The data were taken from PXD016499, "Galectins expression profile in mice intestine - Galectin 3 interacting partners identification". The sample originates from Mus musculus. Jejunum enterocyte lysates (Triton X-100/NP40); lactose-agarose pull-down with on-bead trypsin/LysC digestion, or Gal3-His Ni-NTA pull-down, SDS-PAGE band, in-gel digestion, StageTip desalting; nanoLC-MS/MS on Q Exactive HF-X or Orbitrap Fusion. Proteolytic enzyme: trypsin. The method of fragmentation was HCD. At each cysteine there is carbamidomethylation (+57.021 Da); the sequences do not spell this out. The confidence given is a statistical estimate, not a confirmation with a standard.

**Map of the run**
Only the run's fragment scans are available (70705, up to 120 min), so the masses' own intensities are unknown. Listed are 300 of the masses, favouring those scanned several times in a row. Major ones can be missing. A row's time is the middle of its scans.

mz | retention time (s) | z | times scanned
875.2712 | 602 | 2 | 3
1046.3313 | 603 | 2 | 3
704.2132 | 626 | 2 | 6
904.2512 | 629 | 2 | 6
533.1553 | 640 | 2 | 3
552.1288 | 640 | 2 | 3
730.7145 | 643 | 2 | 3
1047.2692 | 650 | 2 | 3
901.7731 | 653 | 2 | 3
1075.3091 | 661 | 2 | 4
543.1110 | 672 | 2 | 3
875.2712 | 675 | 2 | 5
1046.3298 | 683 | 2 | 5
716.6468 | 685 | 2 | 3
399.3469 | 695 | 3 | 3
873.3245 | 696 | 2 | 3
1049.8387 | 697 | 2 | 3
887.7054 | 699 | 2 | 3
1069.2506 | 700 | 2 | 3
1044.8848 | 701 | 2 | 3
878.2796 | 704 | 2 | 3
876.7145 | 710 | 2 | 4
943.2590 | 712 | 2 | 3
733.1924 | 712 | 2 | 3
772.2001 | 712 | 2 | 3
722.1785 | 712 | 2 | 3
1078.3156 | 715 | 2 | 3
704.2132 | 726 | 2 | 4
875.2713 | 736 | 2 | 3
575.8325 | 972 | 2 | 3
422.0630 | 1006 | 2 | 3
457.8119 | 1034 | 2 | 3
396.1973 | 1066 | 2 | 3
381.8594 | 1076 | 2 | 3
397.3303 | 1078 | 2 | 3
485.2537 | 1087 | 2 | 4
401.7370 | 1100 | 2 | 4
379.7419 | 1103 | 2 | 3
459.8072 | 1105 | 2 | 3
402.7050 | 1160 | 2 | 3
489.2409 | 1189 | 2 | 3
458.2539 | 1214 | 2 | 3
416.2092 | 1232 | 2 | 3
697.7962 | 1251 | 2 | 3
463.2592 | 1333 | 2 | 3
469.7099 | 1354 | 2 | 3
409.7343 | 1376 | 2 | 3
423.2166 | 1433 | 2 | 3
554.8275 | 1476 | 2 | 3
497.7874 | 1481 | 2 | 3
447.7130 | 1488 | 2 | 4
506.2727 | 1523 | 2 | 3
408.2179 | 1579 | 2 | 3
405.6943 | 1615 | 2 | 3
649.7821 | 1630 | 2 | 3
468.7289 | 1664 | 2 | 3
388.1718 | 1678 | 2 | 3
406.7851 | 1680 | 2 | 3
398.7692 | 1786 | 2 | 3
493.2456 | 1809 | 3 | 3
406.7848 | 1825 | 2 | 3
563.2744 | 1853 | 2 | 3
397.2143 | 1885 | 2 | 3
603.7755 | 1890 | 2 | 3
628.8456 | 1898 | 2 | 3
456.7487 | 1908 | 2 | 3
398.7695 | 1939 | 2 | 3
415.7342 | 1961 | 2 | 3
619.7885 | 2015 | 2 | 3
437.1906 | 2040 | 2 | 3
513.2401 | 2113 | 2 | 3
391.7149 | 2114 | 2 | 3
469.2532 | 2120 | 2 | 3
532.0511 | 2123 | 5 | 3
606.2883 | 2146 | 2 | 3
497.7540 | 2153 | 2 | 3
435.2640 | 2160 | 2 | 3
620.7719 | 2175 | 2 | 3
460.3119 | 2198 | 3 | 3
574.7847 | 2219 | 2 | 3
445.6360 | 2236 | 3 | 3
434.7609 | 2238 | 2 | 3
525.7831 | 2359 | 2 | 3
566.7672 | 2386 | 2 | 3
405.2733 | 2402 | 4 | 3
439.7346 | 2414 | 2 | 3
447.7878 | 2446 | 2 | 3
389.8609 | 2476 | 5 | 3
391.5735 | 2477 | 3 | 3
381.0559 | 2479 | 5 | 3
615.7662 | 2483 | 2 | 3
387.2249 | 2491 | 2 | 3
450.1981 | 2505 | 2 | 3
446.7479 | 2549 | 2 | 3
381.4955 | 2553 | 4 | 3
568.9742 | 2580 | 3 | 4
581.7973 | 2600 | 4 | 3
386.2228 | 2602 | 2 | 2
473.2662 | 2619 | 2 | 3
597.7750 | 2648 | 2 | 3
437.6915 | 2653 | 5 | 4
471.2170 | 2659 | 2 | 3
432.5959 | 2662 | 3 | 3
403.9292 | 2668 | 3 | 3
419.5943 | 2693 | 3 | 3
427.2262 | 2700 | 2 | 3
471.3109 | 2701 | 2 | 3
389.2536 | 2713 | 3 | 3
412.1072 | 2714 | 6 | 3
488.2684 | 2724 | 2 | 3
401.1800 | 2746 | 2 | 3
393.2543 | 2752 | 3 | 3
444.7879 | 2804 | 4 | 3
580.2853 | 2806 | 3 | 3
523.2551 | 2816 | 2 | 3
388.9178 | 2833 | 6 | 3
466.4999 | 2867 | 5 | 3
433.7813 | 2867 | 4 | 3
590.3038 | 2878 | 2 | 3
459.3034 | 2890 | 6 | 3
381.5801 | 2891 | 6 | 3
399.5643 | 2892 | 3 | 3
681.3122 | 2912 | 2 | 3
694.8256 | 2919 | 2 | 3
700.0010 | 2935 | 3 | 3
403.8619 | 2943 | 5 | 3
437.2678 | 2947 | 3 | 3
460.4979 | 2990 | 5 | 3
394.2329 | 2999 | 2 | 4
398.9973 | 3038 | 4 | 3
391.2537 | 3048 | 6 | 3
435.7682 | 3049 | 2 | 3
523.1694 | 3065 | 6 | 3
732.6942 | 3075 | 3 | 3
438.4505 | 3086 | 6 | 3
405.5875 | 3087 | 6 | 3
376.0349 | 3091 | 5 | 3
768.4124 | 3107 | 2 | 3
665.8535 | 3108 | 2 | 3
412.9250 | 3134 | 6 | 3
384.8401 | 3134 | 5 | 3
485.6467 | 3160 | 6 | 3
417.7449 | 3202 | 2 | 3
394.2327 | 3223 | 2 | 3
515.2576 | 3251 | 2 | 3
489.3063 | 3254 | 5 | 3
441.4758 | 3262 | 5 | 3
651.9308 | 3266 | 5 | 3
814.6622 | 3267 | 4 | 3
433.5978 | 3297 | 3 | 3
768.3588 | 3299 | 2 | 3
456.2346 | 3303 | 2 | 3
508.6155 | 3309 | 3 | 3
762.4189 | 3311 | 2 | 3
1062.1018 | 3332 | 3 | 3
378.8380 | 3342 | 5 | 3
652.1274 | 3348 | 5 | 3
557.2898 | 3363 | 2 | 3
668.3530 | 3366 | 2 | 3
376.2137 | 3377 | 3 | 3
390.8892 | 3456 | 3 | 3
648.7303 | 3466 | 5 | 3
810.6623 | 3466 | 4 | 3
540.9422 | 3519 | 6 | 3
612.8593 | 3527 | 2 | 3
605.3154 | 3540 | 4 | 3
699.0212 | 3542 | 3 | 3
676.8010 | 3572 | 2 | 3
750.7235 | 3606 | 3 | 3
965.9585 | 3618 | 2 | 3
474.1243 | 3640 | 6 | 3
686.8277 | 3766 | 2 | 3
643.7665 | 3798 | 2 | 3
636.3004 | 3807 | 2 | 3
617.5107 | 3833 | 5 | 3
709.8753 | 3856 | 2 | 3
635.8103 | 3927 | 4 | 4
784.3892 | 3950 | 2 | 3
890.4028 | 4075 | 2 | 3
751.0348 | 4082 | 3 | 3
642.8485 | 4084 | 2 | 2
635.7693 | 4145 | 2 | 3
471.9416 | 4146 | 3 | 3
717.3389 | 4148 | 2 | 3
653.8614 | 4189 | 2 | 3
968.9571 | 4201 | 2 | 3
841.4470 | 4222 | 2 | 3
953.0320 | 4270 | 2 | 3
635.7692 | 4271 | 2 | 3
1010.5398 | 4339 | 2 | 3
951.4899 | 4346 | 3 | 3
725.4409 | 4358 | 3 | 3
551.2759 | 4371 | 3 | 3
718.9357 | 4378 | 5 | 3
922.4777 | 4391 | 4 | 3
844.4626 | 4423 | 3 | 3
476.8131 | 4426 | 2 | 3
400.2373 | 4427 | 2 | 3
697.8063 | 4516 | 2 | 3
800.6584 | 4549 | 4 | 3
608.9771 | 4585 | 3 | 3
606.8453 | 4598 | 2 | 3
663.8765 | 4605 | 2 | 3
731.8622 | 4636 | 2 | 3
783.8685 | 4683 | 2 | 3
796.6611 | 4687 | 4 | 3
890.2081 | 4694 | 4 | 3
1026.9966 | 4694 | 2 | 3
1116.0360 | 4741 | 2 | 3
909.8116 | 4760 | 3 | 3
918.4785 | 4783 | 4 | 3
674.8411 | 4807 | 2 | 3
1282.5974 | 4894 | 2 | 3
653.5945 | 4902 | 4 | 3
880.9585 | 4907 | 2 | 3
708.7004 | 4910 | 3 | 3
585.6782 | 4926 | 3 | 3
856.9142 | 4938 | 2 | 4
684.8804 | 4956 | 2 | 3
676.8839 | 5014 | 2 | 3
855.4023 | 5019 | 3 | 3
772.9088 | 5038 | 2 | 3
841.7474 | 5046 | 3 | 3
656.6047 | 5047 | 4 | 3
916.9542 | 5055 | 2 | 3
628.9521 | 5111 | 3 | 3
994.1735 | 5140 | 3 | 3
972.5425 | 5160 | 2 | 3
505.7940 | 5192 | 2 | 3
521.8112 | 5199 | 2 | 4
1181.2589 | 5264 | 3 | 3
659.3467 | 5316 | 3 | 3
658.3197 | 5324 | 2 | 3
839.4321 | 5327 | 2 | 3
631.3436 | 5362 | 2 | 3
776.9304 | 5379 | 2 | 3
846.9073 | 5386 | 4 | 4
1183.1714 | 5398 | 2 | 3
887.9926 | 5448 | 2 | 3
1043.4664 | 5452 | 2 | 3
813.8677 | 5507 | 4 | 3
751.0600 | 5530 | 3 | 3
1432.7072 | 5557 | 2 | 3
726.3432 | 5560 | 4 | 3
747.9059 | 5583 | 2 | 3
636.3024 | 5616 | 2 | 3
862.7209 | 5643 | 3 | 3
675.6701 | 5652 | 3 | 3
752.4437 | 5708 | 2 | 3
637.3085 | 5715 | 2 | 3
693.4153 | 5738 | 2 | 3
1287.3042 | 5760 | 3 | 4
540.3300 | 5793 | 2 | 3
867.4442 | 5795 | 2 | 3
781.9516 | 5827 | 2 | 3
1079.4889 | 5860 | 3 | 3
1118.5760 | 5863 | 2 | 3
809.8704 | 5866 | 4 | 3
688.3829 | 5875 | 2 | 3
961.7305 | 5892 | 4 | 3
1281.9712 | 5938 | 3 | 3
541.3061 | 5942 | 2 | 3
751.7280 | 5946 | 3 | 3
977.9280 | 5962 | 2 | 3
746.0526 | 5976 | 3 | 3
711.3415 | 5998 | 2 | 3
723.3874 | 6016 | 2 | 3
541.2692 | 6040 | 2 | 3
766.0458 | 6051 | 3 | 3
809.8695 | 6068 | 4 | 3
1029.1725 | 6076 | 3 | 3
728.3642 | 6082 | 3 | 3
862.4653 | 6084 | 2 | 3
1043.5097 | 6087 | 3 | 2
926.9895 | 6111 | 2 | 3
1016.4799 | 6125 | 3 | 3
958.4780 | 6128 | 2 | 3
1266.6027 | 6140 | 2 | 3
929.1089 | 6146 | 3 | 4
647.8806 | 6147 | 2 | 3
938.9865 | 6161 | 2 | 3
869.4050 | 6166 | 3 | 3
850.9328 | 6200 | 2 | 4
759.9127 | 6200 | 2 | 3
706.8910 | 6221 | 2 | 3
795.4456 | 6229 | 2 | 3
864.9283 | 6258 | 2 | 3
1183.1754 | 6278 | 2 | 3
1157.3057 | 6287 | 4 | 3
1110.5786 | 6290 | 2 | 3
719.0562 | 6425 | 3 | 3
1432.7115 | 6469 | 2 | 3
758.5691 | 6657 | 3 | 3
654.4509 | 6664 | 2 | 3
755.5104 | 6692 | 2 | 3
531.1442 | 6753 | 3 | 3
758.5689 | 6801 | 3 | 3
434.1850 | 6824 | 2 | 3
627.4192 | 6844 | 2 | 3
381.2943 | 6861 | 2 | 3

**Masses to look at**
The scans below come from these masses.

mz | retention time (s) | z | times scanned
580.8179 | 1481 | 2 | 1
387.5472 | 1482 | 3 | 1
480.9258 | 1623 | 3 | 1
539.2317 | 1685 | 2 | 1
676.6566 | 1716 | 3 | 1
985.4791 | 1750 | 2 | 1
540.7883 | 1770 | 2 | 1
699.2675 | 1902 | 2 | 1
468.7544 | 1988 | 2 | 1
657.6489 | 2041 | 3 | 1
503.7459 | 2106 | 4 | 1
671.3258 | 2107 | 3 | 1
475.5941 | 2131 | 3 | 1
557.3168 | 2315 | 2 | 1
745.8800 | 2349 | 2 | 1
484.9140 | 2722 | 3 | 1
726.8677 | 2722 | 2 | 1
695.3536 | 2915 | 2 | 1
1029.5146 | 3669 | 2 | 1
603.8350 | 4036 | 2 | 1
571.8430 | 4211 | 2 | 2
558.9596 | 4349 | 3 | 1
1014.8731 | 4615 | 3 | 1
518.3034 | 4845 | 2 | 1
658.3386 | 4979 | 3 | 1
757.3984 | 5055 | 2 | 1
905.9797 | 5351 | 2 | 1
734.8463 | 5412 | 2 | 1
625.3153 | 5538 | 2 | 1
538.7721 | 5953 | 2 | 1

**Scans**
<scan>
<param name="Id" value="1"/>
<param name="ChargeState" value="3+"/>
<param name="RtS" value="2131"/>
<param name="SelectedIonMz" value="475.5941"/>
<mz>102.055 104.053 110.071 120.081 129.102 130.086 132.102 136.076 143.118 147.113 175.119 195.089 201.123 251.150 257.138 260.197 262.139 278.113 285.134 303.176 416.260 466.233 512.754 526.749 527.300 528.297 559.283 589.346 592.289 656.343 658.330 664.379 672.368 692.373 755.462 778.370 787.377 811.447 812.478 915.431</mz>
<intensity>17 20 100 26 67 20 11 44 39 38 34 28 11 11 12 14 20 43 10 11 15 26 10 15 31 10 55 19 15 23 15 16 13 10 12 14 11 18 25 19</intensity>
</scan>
Sequence: LREQMEQHLKL - near certain
Identified fragments: H immonium (110.071) | b4 (527.300) | y10++ (656.343) | M immonium (104.053) | b7 (915.431) | E immonium (102.055) | b8++ (526.749) | b5 (658.330) | y2 (260.197) | b6 (787.377) | y1 (132.102)

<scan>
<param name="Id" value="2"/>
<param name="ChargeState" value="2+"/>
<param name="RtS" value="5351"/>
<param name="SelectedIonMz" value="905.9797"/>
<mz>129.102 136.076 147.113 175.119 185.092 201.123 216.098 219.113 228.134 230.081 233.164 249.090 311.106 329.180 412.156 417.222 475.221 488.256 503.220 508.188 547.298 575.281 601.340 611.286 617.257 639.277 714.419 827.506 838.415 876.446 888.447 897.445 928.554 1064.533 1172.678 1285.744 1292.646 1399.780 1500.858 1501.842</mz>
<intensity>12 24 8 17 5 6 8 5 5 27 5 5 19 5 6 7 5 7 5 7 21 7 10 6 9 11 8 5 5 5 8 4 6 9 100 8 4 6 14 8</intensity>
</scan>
Sequence: YM[+15.9949]TNLPFTLILANQR - near certain
Identified fragments: y10 (1172.678) | Y immonium (136.076) | b2 (311.106) | y1 (175.119) | y13 (1500.858) | b5 (639.277) | y5 (601.340) | y11 (1285.744) | y6 (714.419) | internal TN (216.098) | b5-CH4SO (575.281) | y4 (488.256) | y3 (417.222) | b4-H2O (508.188) | y8 (928.554) | a5 (611.286) | b3 (412.156) | y12 (1399.780) | internal TNL (329.180) | y7 (827.506) | internal NL (228.134) | internal M[+15.9949]T (249.090)

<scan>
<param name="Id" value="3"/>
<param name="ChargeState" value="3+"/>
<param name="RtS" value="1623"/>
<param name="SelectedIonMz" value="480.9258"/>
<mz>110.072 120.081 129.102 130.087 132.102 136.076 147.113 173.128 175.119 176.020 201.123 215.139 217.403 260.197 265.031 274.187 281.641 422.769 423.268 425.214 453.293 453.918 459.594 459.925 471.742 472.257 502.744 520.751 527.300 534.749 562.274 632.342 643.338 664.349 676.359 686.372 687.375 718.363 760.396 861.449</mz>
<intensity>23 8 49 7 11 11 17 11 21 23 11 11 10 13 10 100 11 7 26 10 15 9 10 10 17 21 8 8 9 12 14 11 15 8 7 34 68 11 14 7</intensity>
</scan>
Compared with scan 1, this peptide measures about 16.00 Da heavier. Recurring here: scan 1's b4, y1 and y2. Moved by the same mass, divided by the ion's charge: scan 1's b8++ to 534.749, y10++ to 664.349.
Sequence: LREQM[+15.9949]EQHLKL - very likely
Identified fragments: H immonium (110.072) | y2 (260.197) | b8++ (534.749) | y10-CH4SO++ (632.342) | y1 (132.102) | parent-CH4SO+++ isotope (459.925) | parent-CH4SO+++ (459.594) | b4 (527.300) | y10++ (664.349)

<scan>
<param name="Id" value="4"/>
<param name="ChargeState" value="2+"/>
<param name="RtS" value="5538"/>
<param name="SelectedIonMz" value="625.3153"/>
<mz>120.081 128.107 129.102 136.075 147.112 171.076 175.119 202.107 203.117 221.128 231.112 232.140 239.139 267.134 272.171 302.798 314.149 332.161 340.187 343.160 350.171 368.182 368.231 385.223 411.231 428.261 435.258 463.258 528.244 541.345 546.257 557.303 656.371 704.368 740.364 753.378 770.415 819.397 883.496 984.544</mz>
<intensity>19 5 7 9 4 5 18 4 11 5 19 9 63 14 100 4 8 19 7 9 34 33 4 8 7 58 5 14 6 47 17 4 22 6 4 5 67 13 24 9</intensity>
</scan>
Sequence: [+26.0157]-FGTVDFLGDPR - very likely
Identified fragments: y2 (272.171) | F immonium (120.081) | b3 (332.161) | b2 (231.112) | y1 (175.119) | b5 (546.257) | y7 (819.397) | a2 (203.117) | b3-H2O (314.149) | b5-H2O (528.244) | y6 (704.368) | y5 (557.303)

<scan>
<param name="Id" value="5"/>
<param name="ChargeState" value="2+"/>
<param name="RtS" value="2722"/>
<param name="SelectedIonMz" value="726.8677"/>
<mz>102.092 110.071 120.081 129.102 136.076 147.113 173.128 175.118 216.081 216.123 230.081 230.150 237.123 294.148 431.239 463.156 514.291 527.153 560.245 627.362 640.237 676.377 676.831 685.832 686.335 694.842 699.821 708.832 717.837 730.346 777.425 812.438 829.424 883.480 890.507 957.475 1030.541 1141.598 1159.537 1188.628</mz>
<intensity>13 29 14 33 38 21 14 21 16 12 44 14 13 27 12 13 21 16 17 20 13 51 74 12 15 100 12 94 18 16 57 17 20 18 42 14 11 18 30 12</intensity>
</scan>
Sequence: YTGTFAGQPVHFK - near certain
Identified fragments: Y immonium (136.076) | y1-H2O (129.102) | b11 (1159.537) | H immonium (110.071) | a3 (294.148) | y1 (147.113) | y5 (627.362) | y8 (883.480) | y7 (812.438) | F immonium (120.081) | a2 (237.123) | y3 (431.239) | y11 (1188.628) | y9 (1030.541)

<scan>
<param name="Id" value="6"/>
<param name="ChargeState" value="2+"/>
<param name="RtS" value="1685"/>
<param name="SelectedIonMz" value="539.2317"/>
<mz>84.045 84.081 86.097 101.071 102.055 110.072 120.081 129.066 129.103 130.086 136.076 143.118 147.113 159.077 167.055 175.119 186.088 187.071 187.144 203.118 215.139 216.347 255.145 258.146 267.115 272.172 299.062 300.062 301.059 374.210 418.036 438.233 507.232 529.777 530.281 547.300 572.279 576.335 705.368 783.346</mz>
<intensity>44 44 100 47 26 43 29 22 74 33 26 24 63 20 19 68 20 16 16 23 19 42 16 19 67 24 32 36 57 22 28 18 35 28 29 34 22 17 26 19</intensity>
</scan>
Sequence: M[+15.9949]FSEEYQK - very likely
Identified fragments: y1-H2O (129.103) | a2 (267.115) | y1 (147.113) | Q immonium (101.071) | E-H2O immonium (84.045) | K-NH3 immonium (84.081) | parent-CH4SO++ (507.232) | y1-NH3 (130.086) | F immonium (120.081) | E immonium (102.055) | Y immonium (136.076) | y6 (783.346) | y2-NH3 (258.146) | y3 (438.233)

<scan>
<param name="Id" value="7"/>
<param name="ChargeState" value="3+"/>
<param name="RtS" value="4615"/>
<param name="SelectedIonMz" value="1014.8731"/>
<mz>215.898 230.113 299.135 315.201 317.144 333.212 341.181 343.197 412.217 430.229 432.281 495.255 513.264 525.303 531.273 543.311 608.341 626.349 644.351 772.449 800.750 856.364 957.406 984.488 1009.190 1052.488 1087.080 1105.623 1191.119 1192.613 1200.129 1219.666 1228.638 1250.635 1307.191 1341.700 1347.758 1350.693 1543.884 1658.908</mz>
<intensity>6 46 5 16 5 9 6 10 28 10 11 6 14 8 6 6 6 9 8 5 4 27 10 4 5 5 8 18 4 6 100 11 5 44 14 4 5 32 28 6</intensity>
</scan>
Sequence: TGAISLTPEGSQELDPVKNPSYNLVVSVK - very likely
Identified fragments: y22++ (1200.129) | b3 (230.113) | y23++ (1250.635) | y25++ (1350.693) | b5-H2O (412.217) | y14 (1543.884) | y10 (1105.623) | y3-H2O (315.201) | y24++ (1307.191) | y11 (1219.666) | y4 (432.281) | b4 (343.197) | b5 (430.229) | y3 (333.212) | b7-H2O (626.349) | b6-H2O (525.303) | y20++ (1087.080) | b6 (543.311) | y15 (1658.908) | y14++ (772.449) | y12 (1347.758) | internal NPS (299.135) | parent-NH3+++ (1009.190) | y22-H2O++ (1191.119) | y25-H2O++ (1341.700)

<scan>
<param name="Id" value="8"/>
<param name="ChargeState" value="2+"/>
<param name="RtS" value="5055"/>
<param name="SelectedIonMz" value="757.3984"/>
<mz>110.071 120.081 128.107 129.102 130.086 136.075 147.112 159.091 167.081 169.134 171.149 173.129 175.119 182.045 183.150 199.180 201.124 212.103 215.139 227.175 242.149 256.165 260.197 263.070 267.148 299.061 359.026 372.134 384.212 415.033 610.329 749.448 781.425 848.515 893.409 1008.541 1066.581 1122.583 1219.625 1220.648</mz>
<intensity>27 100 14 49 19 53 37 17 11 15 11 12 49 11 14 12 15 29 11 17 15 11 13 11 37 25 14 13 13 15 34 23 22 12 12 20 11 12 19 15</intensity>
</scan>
Sequence: FFPNCVFLQTLK - near certain
Identified fragments: F immonium (120.081) | y1-H2O (129.102) | y1 (147.112) | a2 (267.148) | y10++ (610.329) | y6 (749.448) | y8 (1008.541) | y1-NH3 (130.086) | y10 (1219.625) | y2 (260.197) | y9 (1122.583) | y7 (848.515)

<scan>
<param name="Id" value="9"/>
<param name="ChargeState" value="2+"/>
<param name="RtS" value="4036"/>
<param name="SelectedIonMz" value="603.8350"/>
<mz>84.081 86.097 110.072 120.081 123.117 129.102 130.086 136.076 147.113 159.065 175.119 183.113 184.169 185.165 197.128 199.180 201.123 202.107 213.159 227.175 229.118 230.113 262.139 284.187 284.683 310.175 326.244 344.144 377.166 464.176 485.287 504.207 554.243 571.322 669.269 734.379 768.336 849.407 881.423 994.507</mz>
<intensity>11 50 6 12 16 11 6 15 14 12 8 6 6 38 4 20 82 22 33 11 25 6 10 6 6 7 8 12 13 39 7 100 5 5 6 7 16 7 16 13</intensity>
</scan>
Sequence: VLLLVDDEYK - near certain
Identified fragments: L/I immonium (86.097) | a2 (185.165) | b2 (213.159) | y6 (768.336) | y7 (881.423) | Y immonium (136.076) | y1 (147.113) | y8 (994.507) | K-NH3 immonium (84.081) | y1-H2O (129.102) | b3 (326.244) | y2 (310.175) | y1-NH3 (130.086) | y5 (669.269) | y4 (554.243)

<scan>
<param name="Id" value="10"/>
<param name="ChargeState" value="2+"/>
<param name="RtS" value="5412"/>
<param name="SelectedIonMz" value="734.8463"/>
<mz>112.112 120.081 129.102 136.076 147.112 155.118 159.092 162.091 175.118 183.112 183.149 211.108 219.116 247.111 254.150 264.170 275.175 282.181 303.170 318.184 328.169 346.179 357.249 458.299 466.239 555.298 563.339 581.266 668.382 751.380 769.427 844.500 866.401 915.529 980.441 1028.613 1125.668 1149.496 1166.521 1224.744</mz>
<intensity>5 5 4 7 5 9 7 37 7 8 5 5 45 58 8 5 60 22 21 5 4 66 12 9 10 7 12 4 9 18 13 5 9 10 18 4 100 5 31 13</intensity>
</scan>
Sequence: [+26.0157]-IYWNDGLDQYR - likely
Identified fragments: a2 (275.175) | y9 (1166.521) | b2 (303.170) | y8 (980.441) | y3 (466.239) | y7 (866.401) | y1 (175.118) | W immonium (159.092) | Y immonium (136.076) | a1 (112.112) | y9-NH3 (1149.496) | y4 (581.266)

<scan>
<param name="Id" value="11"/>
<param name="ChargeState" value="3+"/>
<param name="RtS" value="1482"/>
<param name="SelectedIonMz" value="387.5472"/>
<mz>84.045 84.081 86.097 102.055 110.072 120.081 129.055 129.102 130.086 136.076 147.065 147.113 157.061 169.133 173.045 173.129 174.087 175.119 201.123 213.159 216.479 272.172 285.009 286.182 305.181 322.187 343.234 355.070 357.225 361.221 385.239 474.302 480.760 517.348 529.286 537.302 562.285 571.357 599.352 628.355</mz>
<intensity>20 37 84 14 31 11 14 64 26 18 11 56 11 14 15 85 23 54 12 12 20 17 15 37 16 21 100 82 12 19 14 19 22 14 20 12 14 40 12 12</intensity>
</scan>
Sequence: SLRLEEQSAK - near certain
Identified fragments: a2 (173.129) | L/I immonium (86.097) | y1-H2O (129.102) | y1 (147.113) | a5 (571.357) | K-NH3 immonium (84.081) | y1-NH3 (130.086) | y8++ (480.760) | E-H2O immonium (84.045) | y3 (305.181) | y5 (562.285) | E immonium (102.055) | b3 (357.225) | b5 (599.352) | b2 (201.123) | y9++ (537.302)

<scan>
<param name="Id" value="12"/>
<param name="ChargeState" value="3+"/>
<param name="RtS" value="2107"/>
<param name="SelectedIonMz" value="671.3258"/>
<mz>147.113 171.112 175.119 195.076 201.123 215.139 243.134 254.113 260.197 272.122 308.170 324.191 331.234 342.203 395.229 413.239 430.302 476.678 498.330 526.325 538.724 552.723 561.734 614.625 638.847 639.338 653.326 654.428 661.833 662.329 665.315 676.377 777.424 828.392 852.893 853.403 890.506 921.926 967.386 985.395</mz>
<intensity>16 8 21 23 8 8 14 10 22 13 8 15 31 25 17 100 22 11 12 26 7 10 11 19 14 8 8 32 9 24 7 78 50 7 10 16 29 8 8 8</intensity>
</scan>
Sequence: [+42.0106]-KHNNCMASHLTPAVYAR - long shot
Identified fragments: y6 (676.377) | y7 (777.424) | y8 (890.506) | y1 (175.119) | y16+++ (614.625) | b9++ (561.734) | b9-H2O++ (552.723) | y15++ (852.893) | b1 (171.112) | b2 (308.170) | b8 (985.395) | b8-H2O (967.386) | parent-H2O+++ (665.315)

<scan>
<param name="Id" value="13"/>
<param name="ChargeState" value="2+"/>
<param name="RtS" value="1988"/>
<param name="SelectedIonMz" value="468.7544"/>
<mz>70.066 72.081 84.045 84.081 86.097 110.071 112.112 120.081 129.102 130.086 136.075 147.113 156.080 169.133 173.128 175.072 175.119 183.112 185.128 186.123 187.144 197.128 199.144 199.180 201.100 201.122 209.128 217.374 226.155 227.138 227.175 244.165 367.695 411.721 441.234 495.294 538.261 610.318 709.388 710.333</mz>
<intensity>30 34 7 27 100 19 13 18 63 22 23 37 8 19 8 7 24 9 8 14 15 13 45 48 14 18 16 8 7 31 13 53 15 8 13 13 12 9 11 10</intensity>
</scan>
Sequence: LIYTSDPK - very likely
Identified fragments: L/I immonium (86.097) | y1-H2O (129.102) | y2 (244.165) | a2 (199.180) | y1 (147.113) | y2-NH3 (227.138) | P immonium (70.066) | K-NH3 immonium (84.081) | Y immonium (136.075) | y1-NH3 (130.086) | b2 (227.175) | y6 (710.333) | y2-H2O (226.155)

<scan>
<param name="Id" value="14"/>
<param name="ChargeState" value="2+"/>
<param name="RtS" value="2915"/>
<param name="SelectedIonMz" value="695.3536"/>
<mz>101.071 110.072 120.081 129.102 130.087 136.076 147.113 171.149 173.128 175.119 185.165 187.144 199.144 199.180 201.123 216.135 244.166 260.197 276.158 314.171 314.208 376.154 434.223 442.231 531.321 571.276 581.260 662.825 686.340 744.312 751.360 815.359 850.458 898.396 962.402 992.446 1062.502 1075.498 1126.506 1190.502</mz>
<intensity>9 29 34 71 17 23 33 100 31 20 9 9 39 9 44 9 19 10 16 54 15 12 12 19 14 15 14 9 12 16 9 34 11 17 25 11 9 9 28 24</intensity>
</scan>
Sequence: DSLSHTAFPSSLK - very likely
Identified fragments: y1-H2O (129.102) | F immonium (120.081) | y1 (147.113) | H immonium (110.072) | y1-NH3 (130.087) | y5 (531.321) | parent-H2O++ (686.340) | y8 (850.458) | y2 (260.197)
Likely interfering peptide: VVDLM[+15.9949]AYM[+15.9949]ASKE/2 at m/z 694.83, with b2 (199.144) | y2 (276.158) | b3 (314.171) | y4 (434.223) | y5 (581.260) | y7 (815.359) | y8 (962.402) | y10 (1190.502)

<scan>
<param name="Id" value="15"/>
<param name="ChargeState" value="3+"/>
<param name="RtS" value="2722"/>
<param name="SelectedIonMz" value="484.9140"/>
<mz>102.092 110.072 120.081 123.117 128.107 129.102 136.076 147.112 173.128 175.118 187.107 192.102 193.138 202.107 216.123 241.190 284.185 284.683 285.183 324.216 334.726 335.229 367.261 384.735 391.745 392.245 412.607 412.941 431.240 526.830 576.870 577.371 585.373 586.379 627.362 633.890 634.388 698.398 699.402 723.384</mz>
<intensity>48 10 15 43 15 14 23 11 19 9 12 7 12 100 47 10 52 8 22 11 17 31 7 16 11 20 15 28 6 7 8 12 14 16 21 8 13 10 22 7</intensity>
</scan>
Same neutral mass as scan 5, in a different charge state and at about the same time. The peaks in common include that scan's y1, y3 and y5.
Sequence: YTGTFAGQPVHFK - very likely
Identified fragments: y3++ (216.123) | Y immonium (136.076) | y5 (627.362) | F immonium (120.081) | y1-H2O (129.102) | y1 (147.112) | H immonium (110.072) | y3 (431.240)

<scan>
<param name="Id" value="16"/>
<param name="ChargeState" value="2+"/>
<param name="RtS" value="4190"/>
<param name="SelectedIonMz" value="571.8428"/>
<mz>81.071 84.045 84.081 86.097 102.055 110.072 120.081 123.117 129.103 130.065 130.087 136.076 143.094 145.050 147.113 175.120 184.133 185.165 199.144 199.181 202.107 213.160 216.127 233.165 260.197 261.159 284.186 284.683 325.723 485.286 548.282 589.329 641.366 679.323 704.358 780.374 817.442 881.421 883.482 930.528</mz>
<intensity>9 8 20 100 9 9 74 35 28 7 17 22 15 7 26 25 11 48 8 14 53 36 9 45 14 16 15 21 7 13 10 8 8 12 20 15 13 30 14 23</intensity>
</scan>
Sequence: IVLIDDSIVR - near certain
Identified fragments: L/I immonium (86.097) | a2 (185.165) | b2 (213.160) | y1 (175.120) | y8 (930.528) | y6 (704.358) | y7 (817.442) | y5 (589.329)

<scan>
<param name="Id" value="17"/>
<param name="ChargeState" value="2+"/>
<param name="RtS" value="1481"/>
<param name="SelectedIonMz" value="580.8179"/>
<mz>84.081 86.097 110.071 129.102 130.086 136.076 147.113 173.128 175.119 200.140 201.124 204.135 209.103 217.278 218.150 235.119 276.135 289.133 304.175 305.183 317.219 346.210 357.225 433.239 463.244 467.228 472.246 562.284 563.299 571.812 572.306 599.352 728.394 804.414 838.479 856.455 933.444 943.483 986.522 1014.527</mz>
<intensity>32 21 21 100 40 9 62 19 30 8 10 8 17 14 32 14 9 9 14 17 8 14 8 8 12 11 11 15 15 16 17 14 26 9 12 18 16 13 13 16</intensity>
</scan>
Same neutral mass as scan 11, at another charge and at about the same time. Shared peaks include that scan's b2, b3, b5, y1, y3 and y5.
Sequence: SLRLEEQSAK - near certain
Identified fragments: y1-H2O (129.102) | y1 (147.113) | y1-NH3 (130.086) | y2 (218.150) | K-NH3 immonium (84.081) | b6 (728.394) | L/I immonium (86.097) | a2 (173.128) | b7 (856.455) | parent-NH3++ (572.306) | y3 (305.183) | parent-H2O++ (571.812) | b9 (1014.527) | y5 (562.284) | b5 (599.352) | b8 (943.483) | a9 (986.522) | b8-H2O++ (463.244) | b8++ (472.246) | b2 (201.124) | y7 (804.414) | y4 (433.239) | b3 (357.225) | y2-H2O (200.140)

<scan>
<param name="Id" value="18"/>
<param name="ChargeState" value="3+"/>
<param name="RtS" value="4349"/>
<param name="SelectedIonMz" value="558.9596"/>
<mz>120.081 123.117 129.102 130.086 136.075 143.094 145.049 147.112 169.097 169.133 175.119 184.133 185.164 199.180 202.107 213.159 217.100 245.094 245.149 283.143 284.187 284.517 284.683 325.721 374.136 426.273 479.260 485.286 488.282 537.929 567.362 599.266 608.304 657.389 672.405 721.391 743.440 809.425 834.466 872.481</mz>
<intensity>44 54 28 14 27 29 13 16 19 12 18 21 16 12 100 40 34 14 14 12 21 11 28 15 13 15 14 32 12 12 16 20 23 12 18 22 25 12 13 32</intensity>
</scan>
Sequence: no confident match

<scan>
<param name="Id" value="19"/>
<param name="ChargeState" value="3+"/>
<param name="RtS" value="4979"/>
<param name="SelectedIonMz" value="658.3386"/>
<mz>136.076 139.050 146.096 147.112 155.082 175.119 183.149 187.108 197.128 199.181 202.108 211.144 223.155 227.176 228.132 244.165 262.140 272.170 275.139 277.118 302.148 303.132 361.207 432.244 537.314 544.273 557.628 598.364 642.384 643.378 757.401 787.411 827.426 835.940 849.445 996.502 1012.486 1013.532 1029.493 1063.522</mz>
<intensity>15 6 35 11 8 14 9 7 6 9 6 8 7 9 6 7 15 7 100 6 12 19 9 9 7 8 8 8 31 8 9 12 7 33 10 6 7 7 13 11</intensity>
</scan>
Sequence: [+26.0157]-EFPGFLENQKDPLAVDK - very likely
Identified fragments: a2 (275.139) | y15++ (835.940) | y6 (642.384) | b2 (303.132) | y2 (262.140) | y14++ (787.411) | internal FPG (302.148) | y1 (147.112) | y4 (432.244) | internal PL-CO (183.149) | y7 (757.401) | y3 (361.207) | internal PG (155.082) | internal PL (211.144) | internal PGFLE (544.273) | y15+++ (557.628) | y15-NH3++ (827.426)

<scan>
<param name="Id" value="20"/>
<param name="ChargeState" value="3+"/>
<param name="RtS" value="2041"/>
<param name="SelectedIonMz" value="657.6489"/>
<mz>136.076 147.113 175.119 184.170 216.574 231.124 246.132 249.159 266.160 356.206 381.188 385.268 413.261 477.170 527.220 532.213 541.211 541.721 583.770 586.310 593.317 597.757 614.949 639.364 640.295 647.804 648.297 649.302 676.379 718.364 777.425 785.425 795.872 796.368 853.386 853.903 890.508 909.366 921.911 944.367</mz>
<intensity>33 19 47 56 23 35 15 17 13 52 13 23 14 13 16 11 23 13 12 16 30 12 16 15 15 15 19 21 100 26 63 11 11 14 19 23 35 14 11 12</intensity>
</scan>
Sequence: KHN[+0.9840]NCMASHLTPAVYAR - very likely; else KHNN[+0.9840]CMASHLTPAVYAR - long shot
Identified fragments (best match): y6 (676.379) | y7 (777.425) | y1 (175.119) | y8 (890.508) | Y immonium (136.076) | y11++ (593.317) | b9++ (541.211) | b11++ (648.297) | y15++ (853.386) | y16+++ (614.949) | y4-NH3++ (246.132) | y14++ isotope (796.368) | b2 (266.160) | b3 (381.188) | b8 (944.367) | b10++ (597.757) | b9-H2O++ (532.213) | y16++ (921.911) | y14++ (795.872)

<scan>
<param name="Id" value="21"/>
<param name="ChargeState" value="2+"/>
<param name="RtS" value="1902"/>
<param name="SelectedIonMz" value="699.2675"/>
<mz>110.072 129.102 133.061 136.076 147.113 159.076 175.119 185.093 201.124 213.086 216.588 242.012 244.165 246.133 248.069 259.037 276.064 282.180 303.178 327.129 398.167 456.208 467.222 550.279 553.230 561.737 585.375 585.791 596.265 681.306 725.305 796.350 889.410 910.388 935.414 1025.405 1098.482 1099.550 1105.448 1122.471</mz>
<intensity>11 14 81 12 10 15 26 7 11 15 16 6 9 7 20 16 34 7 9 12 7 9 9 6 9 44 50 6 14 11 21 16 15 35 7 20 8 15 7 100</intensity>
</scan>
Sequence: DCPDNAEEYER - near certain
Identified fragments: y9 (1122.471) | y9++ (561.737) | y7 (910.388) | b2 (276.064) | y1 (175.119) | y5 (725.305) | y8 (1025.405) | a2 (248.069) | y6 (796.350) | internal PD (213.086) | y4 (596.265) | internal PDN (327.129) | Y immonium (136.076) | y3 (467.222) | y9-NH3++ (553.230) | internal PDNA (398.167) | y9-NH3 (1105.448) | internal PD-CO (185.093)

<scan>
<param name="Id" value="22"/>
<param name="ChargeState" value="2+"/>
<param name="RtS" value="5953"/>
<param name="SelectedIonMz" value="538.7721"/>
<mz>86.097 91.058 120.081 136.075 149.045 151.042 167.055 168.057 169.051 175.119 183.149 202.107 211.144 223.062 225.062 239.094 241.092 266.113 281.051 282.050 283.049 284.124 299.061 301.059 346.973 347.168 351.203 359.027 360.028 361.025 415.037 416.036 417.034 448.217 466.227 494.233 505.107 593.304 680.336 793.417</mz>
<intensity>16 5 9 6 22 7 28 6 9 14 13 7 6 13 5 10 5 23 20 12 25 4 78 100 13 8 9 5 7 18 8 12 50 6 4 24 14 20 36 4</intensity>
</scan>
Sequence: EGPLSVFGDR - near certain
Identified fragments: y6 (680.336) | y4 (494.233) | b3-H2O (266.113) | y5 (593.304) | L/I immonium (86.097) | y1 (175.119) | F immonium (120.081) | y3 (347.168) | y7 (793.417) | b3 (284.124) | b5-H2O (466.227)

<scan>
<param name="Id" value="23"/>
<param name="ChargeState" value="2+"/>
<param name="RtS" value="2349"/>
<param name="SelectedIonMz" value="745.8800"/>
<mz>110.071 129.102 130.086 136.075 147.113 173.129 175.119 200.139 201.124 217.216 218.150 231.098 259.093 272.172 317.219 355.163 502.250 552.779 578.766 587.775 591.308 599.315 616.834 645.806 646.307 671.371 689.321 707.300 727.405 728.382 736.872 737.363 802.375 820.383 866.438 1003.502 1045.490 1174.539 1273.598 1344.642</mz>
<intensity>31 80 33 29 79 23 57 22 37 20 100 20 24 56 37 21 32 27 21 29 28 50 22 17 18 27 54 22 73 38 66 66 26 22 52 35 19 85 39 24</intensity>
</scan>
Sequence: EEYERLPQEVAK - near certain
Identified fragments: y2 (218.150) | b9 (1174.539) | y1-H2O (129.102) | y1 (147.113) | parent-NH3++ (737.363) | parent-H2O++ (736.872) | b10 (1273.598) | y3 (317.219) | y2-NH3 (201.124) | y1-NH3 (130.086) | Y immonium (136.075) | b9++ (587.775) | y6 (671.371) | b6-H2O (802.375) | b11 (1344.642) | b2 (259.093) | b6 (820.383) | y10++ (616.834) | y2-H2O (200.139) | b5 (707.300) | internal PQE (355.163) | b9-H2O++ (578.766) | a2 (231.098) | b8 (1045.490)

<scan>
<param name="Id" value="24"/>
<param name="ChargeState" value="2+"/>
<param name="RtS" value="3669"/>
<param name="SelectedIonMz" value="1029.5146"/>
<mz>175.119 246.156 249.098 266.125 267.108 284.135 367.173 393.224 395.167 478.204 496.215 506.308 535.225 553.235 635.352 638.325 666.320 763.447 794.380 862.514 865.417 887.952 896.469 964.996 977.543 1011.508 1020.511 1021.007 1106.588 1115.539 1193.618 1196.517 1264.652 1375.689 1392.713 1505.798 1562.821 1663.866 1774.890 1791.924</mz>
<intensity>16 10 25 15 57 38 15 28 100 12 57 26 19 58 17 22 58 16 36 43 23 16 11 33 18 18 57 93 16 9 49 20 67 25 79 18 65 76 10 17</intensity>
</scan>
Sequence: [+42.0106]-SHQTGIQASEDVKEIFAR - near certain
Identified fragments: b3 (395.167) | parent-NH3++ (1021.007) | y12 (1392.713) | y15 (1663.866) | y11 (1264.652) | y14 (1562.821) | b6 (666.320) | b5 (553.235) | b4 (496.215) | b2 (267.108) | parent-H2O++ (1020.511) | y10 (1193.618) | y7 (862.514) | b7 (794.380) | y17++ (964.996) | y3 (393.224) | y4 (506.308) | y12-NH3 (1375.689) | b2-H2O (249.098) | b8 (865.417) | a6 (638.325) | b11 (1196.517) | b5-H2O (535.225) | y8 (977.543) | y13 (1505.798) | y16 (1791.924) | y5 (635.352) | y6 (763.447) | y16-NH3++ (887.952) | y1 (175.119) | y9 (1106.588) | a3 (367.173) | internal HQ (266.125) | b4-H2O (478.204) | y16++ (896.469) | y16-NH3 (1774.890) | y2 (246.156)

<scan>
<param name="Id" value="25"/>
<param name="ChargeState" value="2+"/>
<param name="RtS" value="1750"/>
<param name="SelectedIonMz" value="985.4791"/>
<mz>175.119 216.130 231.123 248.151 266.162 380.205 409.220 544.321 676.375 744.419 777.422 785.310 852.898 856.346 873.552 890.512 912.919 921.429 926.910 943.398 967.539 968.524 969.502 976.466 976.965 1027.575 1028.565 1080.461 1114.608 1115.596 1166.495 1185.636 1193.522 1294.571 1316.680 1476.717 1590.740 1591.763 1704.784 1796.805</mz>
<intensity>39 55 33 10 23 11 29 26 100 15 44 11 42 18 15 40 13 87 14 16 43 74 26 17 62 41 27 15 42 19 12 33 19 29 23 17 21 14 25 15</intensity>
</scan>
Against scan 20, this peptide measures about 0.98 Da lighter. Recurring here: scan 20's b2, y1, y6, y7 and y8. Shifted by that mass, divided by the ion's charge: scan 20's b3 to 380.205, b8 to 943.398, y15++ to 852.898, y16++ to 921.429.
Sequence: KHNNCMASHLTPAVYAR - near certain
Identified fragments: y6 (676.375) | y16++ (921.429) | parent-NH3++ (976.965) | y7 (777.422) | y15++ (852.898) | y10 (1114.608) | y9 (1027.575) | y8 (890.512) | y1 (175.119) | y11 (1185.636) | y3 (409.220) | b11 (1294.571) | y15 (1704.784) | y12 (1316.680) | b2 (266.162) | y14 (1590.740) | b10 (1193.522) | b7 (856.346) | parent-H2O++ (976.466) | y13 (1476.717) | b8 (943.398) | b9 (1080.461) | y16-NH3++ (912.919) | b3 (380.205) | b6 (785.310) | b2-H2O (248.151)

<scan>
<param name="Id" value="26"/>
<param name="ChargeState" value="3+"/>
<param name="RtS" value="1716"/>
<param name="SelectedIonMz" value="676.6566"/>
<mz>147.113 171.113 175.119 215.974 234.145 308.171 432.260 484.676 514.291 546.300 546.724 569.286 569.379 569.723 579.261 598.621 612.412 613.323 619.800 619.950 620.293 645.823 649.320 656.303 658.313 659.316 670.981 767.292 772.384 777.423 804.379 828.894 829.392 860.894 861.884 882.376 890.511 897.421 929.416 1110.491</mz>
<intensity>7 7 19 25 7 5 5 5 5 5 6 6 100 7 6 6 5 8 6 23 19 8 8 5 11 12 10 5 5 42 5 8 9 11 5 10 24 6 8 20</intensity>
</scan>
Sequence: [+42.0106]-KHNNCM[+15.9949]ASHLTPAVYAR - long shot
Identified fragments: y7 (777.423) | y8 (890.511) | y16+++ (619.950) | y1 (175.119) | y15++ (860.894) | parent-NH3+++ (670.981) | y15-CH4SO++ isotope (829.392) | y15-CH4SO++ (828.894) | y16++ (929.416) | b9++ (569.723) | b1 (171.113) | y16-CH4SO++ (897.421) | b2 (308.171) | y9++ (514.291)

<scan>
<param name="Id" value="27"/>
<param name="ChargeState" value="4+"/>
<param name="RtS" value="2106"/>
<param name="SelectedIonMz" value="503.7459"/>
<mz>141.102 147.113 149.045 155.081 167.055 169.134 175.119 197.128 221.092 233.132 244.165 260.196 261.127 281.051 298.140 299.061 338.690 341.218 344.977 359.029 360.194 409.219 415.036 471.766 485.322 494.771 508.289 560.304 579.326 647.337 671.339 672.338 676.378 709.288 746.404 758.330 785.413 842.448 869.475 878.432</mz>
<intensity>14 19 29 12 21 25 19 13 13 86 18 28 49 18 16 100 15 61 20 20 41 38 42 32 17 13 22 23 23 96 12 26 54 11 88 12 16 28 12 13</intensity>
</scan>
Sequence: not identified

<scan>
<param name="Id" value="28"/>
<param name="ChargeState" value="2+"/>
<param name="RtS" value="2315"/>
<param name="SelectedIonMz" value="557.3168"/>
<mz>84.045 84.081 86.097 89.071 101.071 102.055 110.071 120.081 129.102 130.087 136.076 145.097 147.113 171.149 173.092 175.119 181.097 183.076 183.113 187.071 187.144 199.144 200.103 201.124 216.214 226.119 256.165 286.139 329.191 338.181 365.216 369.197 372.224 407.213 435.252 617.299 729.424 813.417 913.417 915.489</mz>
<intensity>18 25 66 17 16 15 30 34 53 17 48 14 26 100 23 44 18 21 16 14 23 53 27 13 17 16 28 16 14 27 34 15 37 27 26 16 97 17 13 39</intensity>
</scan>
Sequence: VVGEPGVTVTR - toss-up
Identified fragments: a2 (171.149) | y7 (729.424) | b2 (199.144) | y1 (175.119) | y9 (915.489) | y7++ (365.216) | b3 (256.165) | E-H2O immonium (84.045) | internal VGE (286.139) | E immonium (102.055)

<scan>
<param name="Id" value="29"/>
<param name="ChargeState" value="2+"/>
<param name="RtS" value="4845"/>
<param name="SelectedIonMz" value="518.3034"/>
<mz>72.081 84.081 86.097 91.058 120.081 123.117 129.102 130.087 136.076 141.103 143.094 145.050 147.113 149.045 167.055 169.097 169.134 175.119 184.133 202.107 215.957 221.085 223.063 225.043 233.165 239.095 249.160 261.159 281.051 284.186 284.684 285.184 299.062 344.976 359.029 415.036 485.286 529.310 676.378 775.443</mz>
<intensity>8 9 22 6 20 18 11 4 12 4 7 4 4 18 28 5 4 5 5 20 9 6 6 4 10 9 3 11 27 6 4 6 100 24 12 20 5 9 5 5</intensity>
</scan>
Sequence: FLVFPSLGR - likely
Identified fragments: L/I immonium (86.097) | F immonium (120.081) | b2 (261.159) | a2 (233.165) | y5 (529.310) | V immonium (72.081) | y1 (175.119) | y6 (676.378) | y7 (775.443)

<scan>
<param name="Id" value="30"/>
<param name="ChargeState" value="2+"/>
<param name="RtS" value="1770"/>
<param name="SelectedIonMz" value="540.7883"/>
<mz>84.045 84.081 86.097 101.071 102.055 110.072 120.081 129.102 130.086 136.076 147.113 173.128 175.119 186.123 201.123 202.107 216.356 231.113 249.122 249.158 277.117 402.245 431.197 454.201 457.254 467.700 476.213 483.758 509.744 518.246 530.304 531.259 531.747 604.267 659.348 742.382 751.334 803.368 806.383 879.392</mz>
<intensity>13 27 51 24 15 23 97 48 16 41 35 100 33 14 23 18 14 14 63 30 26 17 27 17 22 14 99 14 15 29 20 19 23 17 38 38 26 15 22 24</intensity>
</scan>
Sequence: RGVDYETLK - toss-up
Identified fragments: L/I immonium (86.097) | y1-H2O (129.102) | Y immonium (136.076) | y1 (147.113) | K-NH3 immonium (84.081) | y1-NH3 (130.086) | E immonium (102.055) | b7-H2O (803.368) | E-H2O immonium (84.045)
Likely interfering peptide: FEM[+15.9949]EQNLR/2 at m/z 541.75, with y1 (175.119) | b2 (277.117) | y3 (402.245) | y4 (530.304) | y5 (659.348) | y6 (806.383)

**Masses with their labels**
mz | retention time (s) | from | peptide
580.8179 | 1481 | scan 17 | SLRLEEQSAK
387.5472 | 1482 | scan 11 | SLRLEEQSAK
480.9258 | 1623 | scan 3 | LREQM[+15.9949]EQHLKL
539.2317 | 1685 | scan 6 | M[+15.9949]FSEEYQK
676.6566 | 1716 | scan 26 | [+42.0106]-KHNNCM[+15.9949]ASHLTPAVYAR (only a guess)
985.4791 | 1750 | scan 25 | KHNNCMASHLTPAVYAR
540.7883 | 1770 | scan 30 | RGVDYETLK (uncertain)
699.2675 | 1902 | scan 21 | DCPDNAEEYER
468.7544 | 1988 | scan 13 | LIYTSDPK
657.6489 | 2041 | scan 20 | KHN[+0.9840]NCMASHLTPAVYAR (site uncertain)
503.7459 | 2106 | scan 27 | unlabelled
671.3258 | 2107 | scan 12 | [+42.0106]-KHNNCMASHLTPAVYAR (only a guess)
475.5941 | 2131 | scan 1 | LREQMEQHLKL
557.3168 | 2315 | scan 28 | VVGEPGVTVTR (uncertain)
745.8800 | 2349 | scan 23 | EEYERLPQEVAK
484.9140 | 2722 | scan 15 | YTGTFAGQPVHFK
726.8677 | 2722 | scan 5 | YTGTFAGQPVHFK
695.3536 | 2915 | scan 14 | DSLSHTAFPSSLK
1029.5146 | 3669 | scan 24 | [+42.0106]-SHQTGIQASEDVKEIFAR
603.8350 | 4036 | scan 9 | VLLLVDDEYK
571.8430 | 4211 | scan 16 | IVLIDDSIVR
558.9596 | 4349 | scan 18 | unlabelled
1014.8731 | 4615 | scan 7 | TGAISLTPEGSQELDPVKNPSYNLVVSVK
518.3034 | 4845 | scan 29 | FLVFPSLGR (uncertain)
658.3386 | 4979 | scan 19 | [+26.0157]-EFPGFLENQKDPLAVDK
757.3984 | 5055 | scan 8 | FFPNCVFLQTLK
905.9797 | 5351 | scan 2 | YM[+15.9949]TNLPFTLILANQR
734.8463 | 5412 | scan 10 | [+26.0157]-IYWNDGLDQYR (uncertain)
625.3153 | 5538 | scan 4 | [+26.0157]-FGTVDFLGDPR
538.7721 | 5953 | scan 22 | EGPLSVFGDR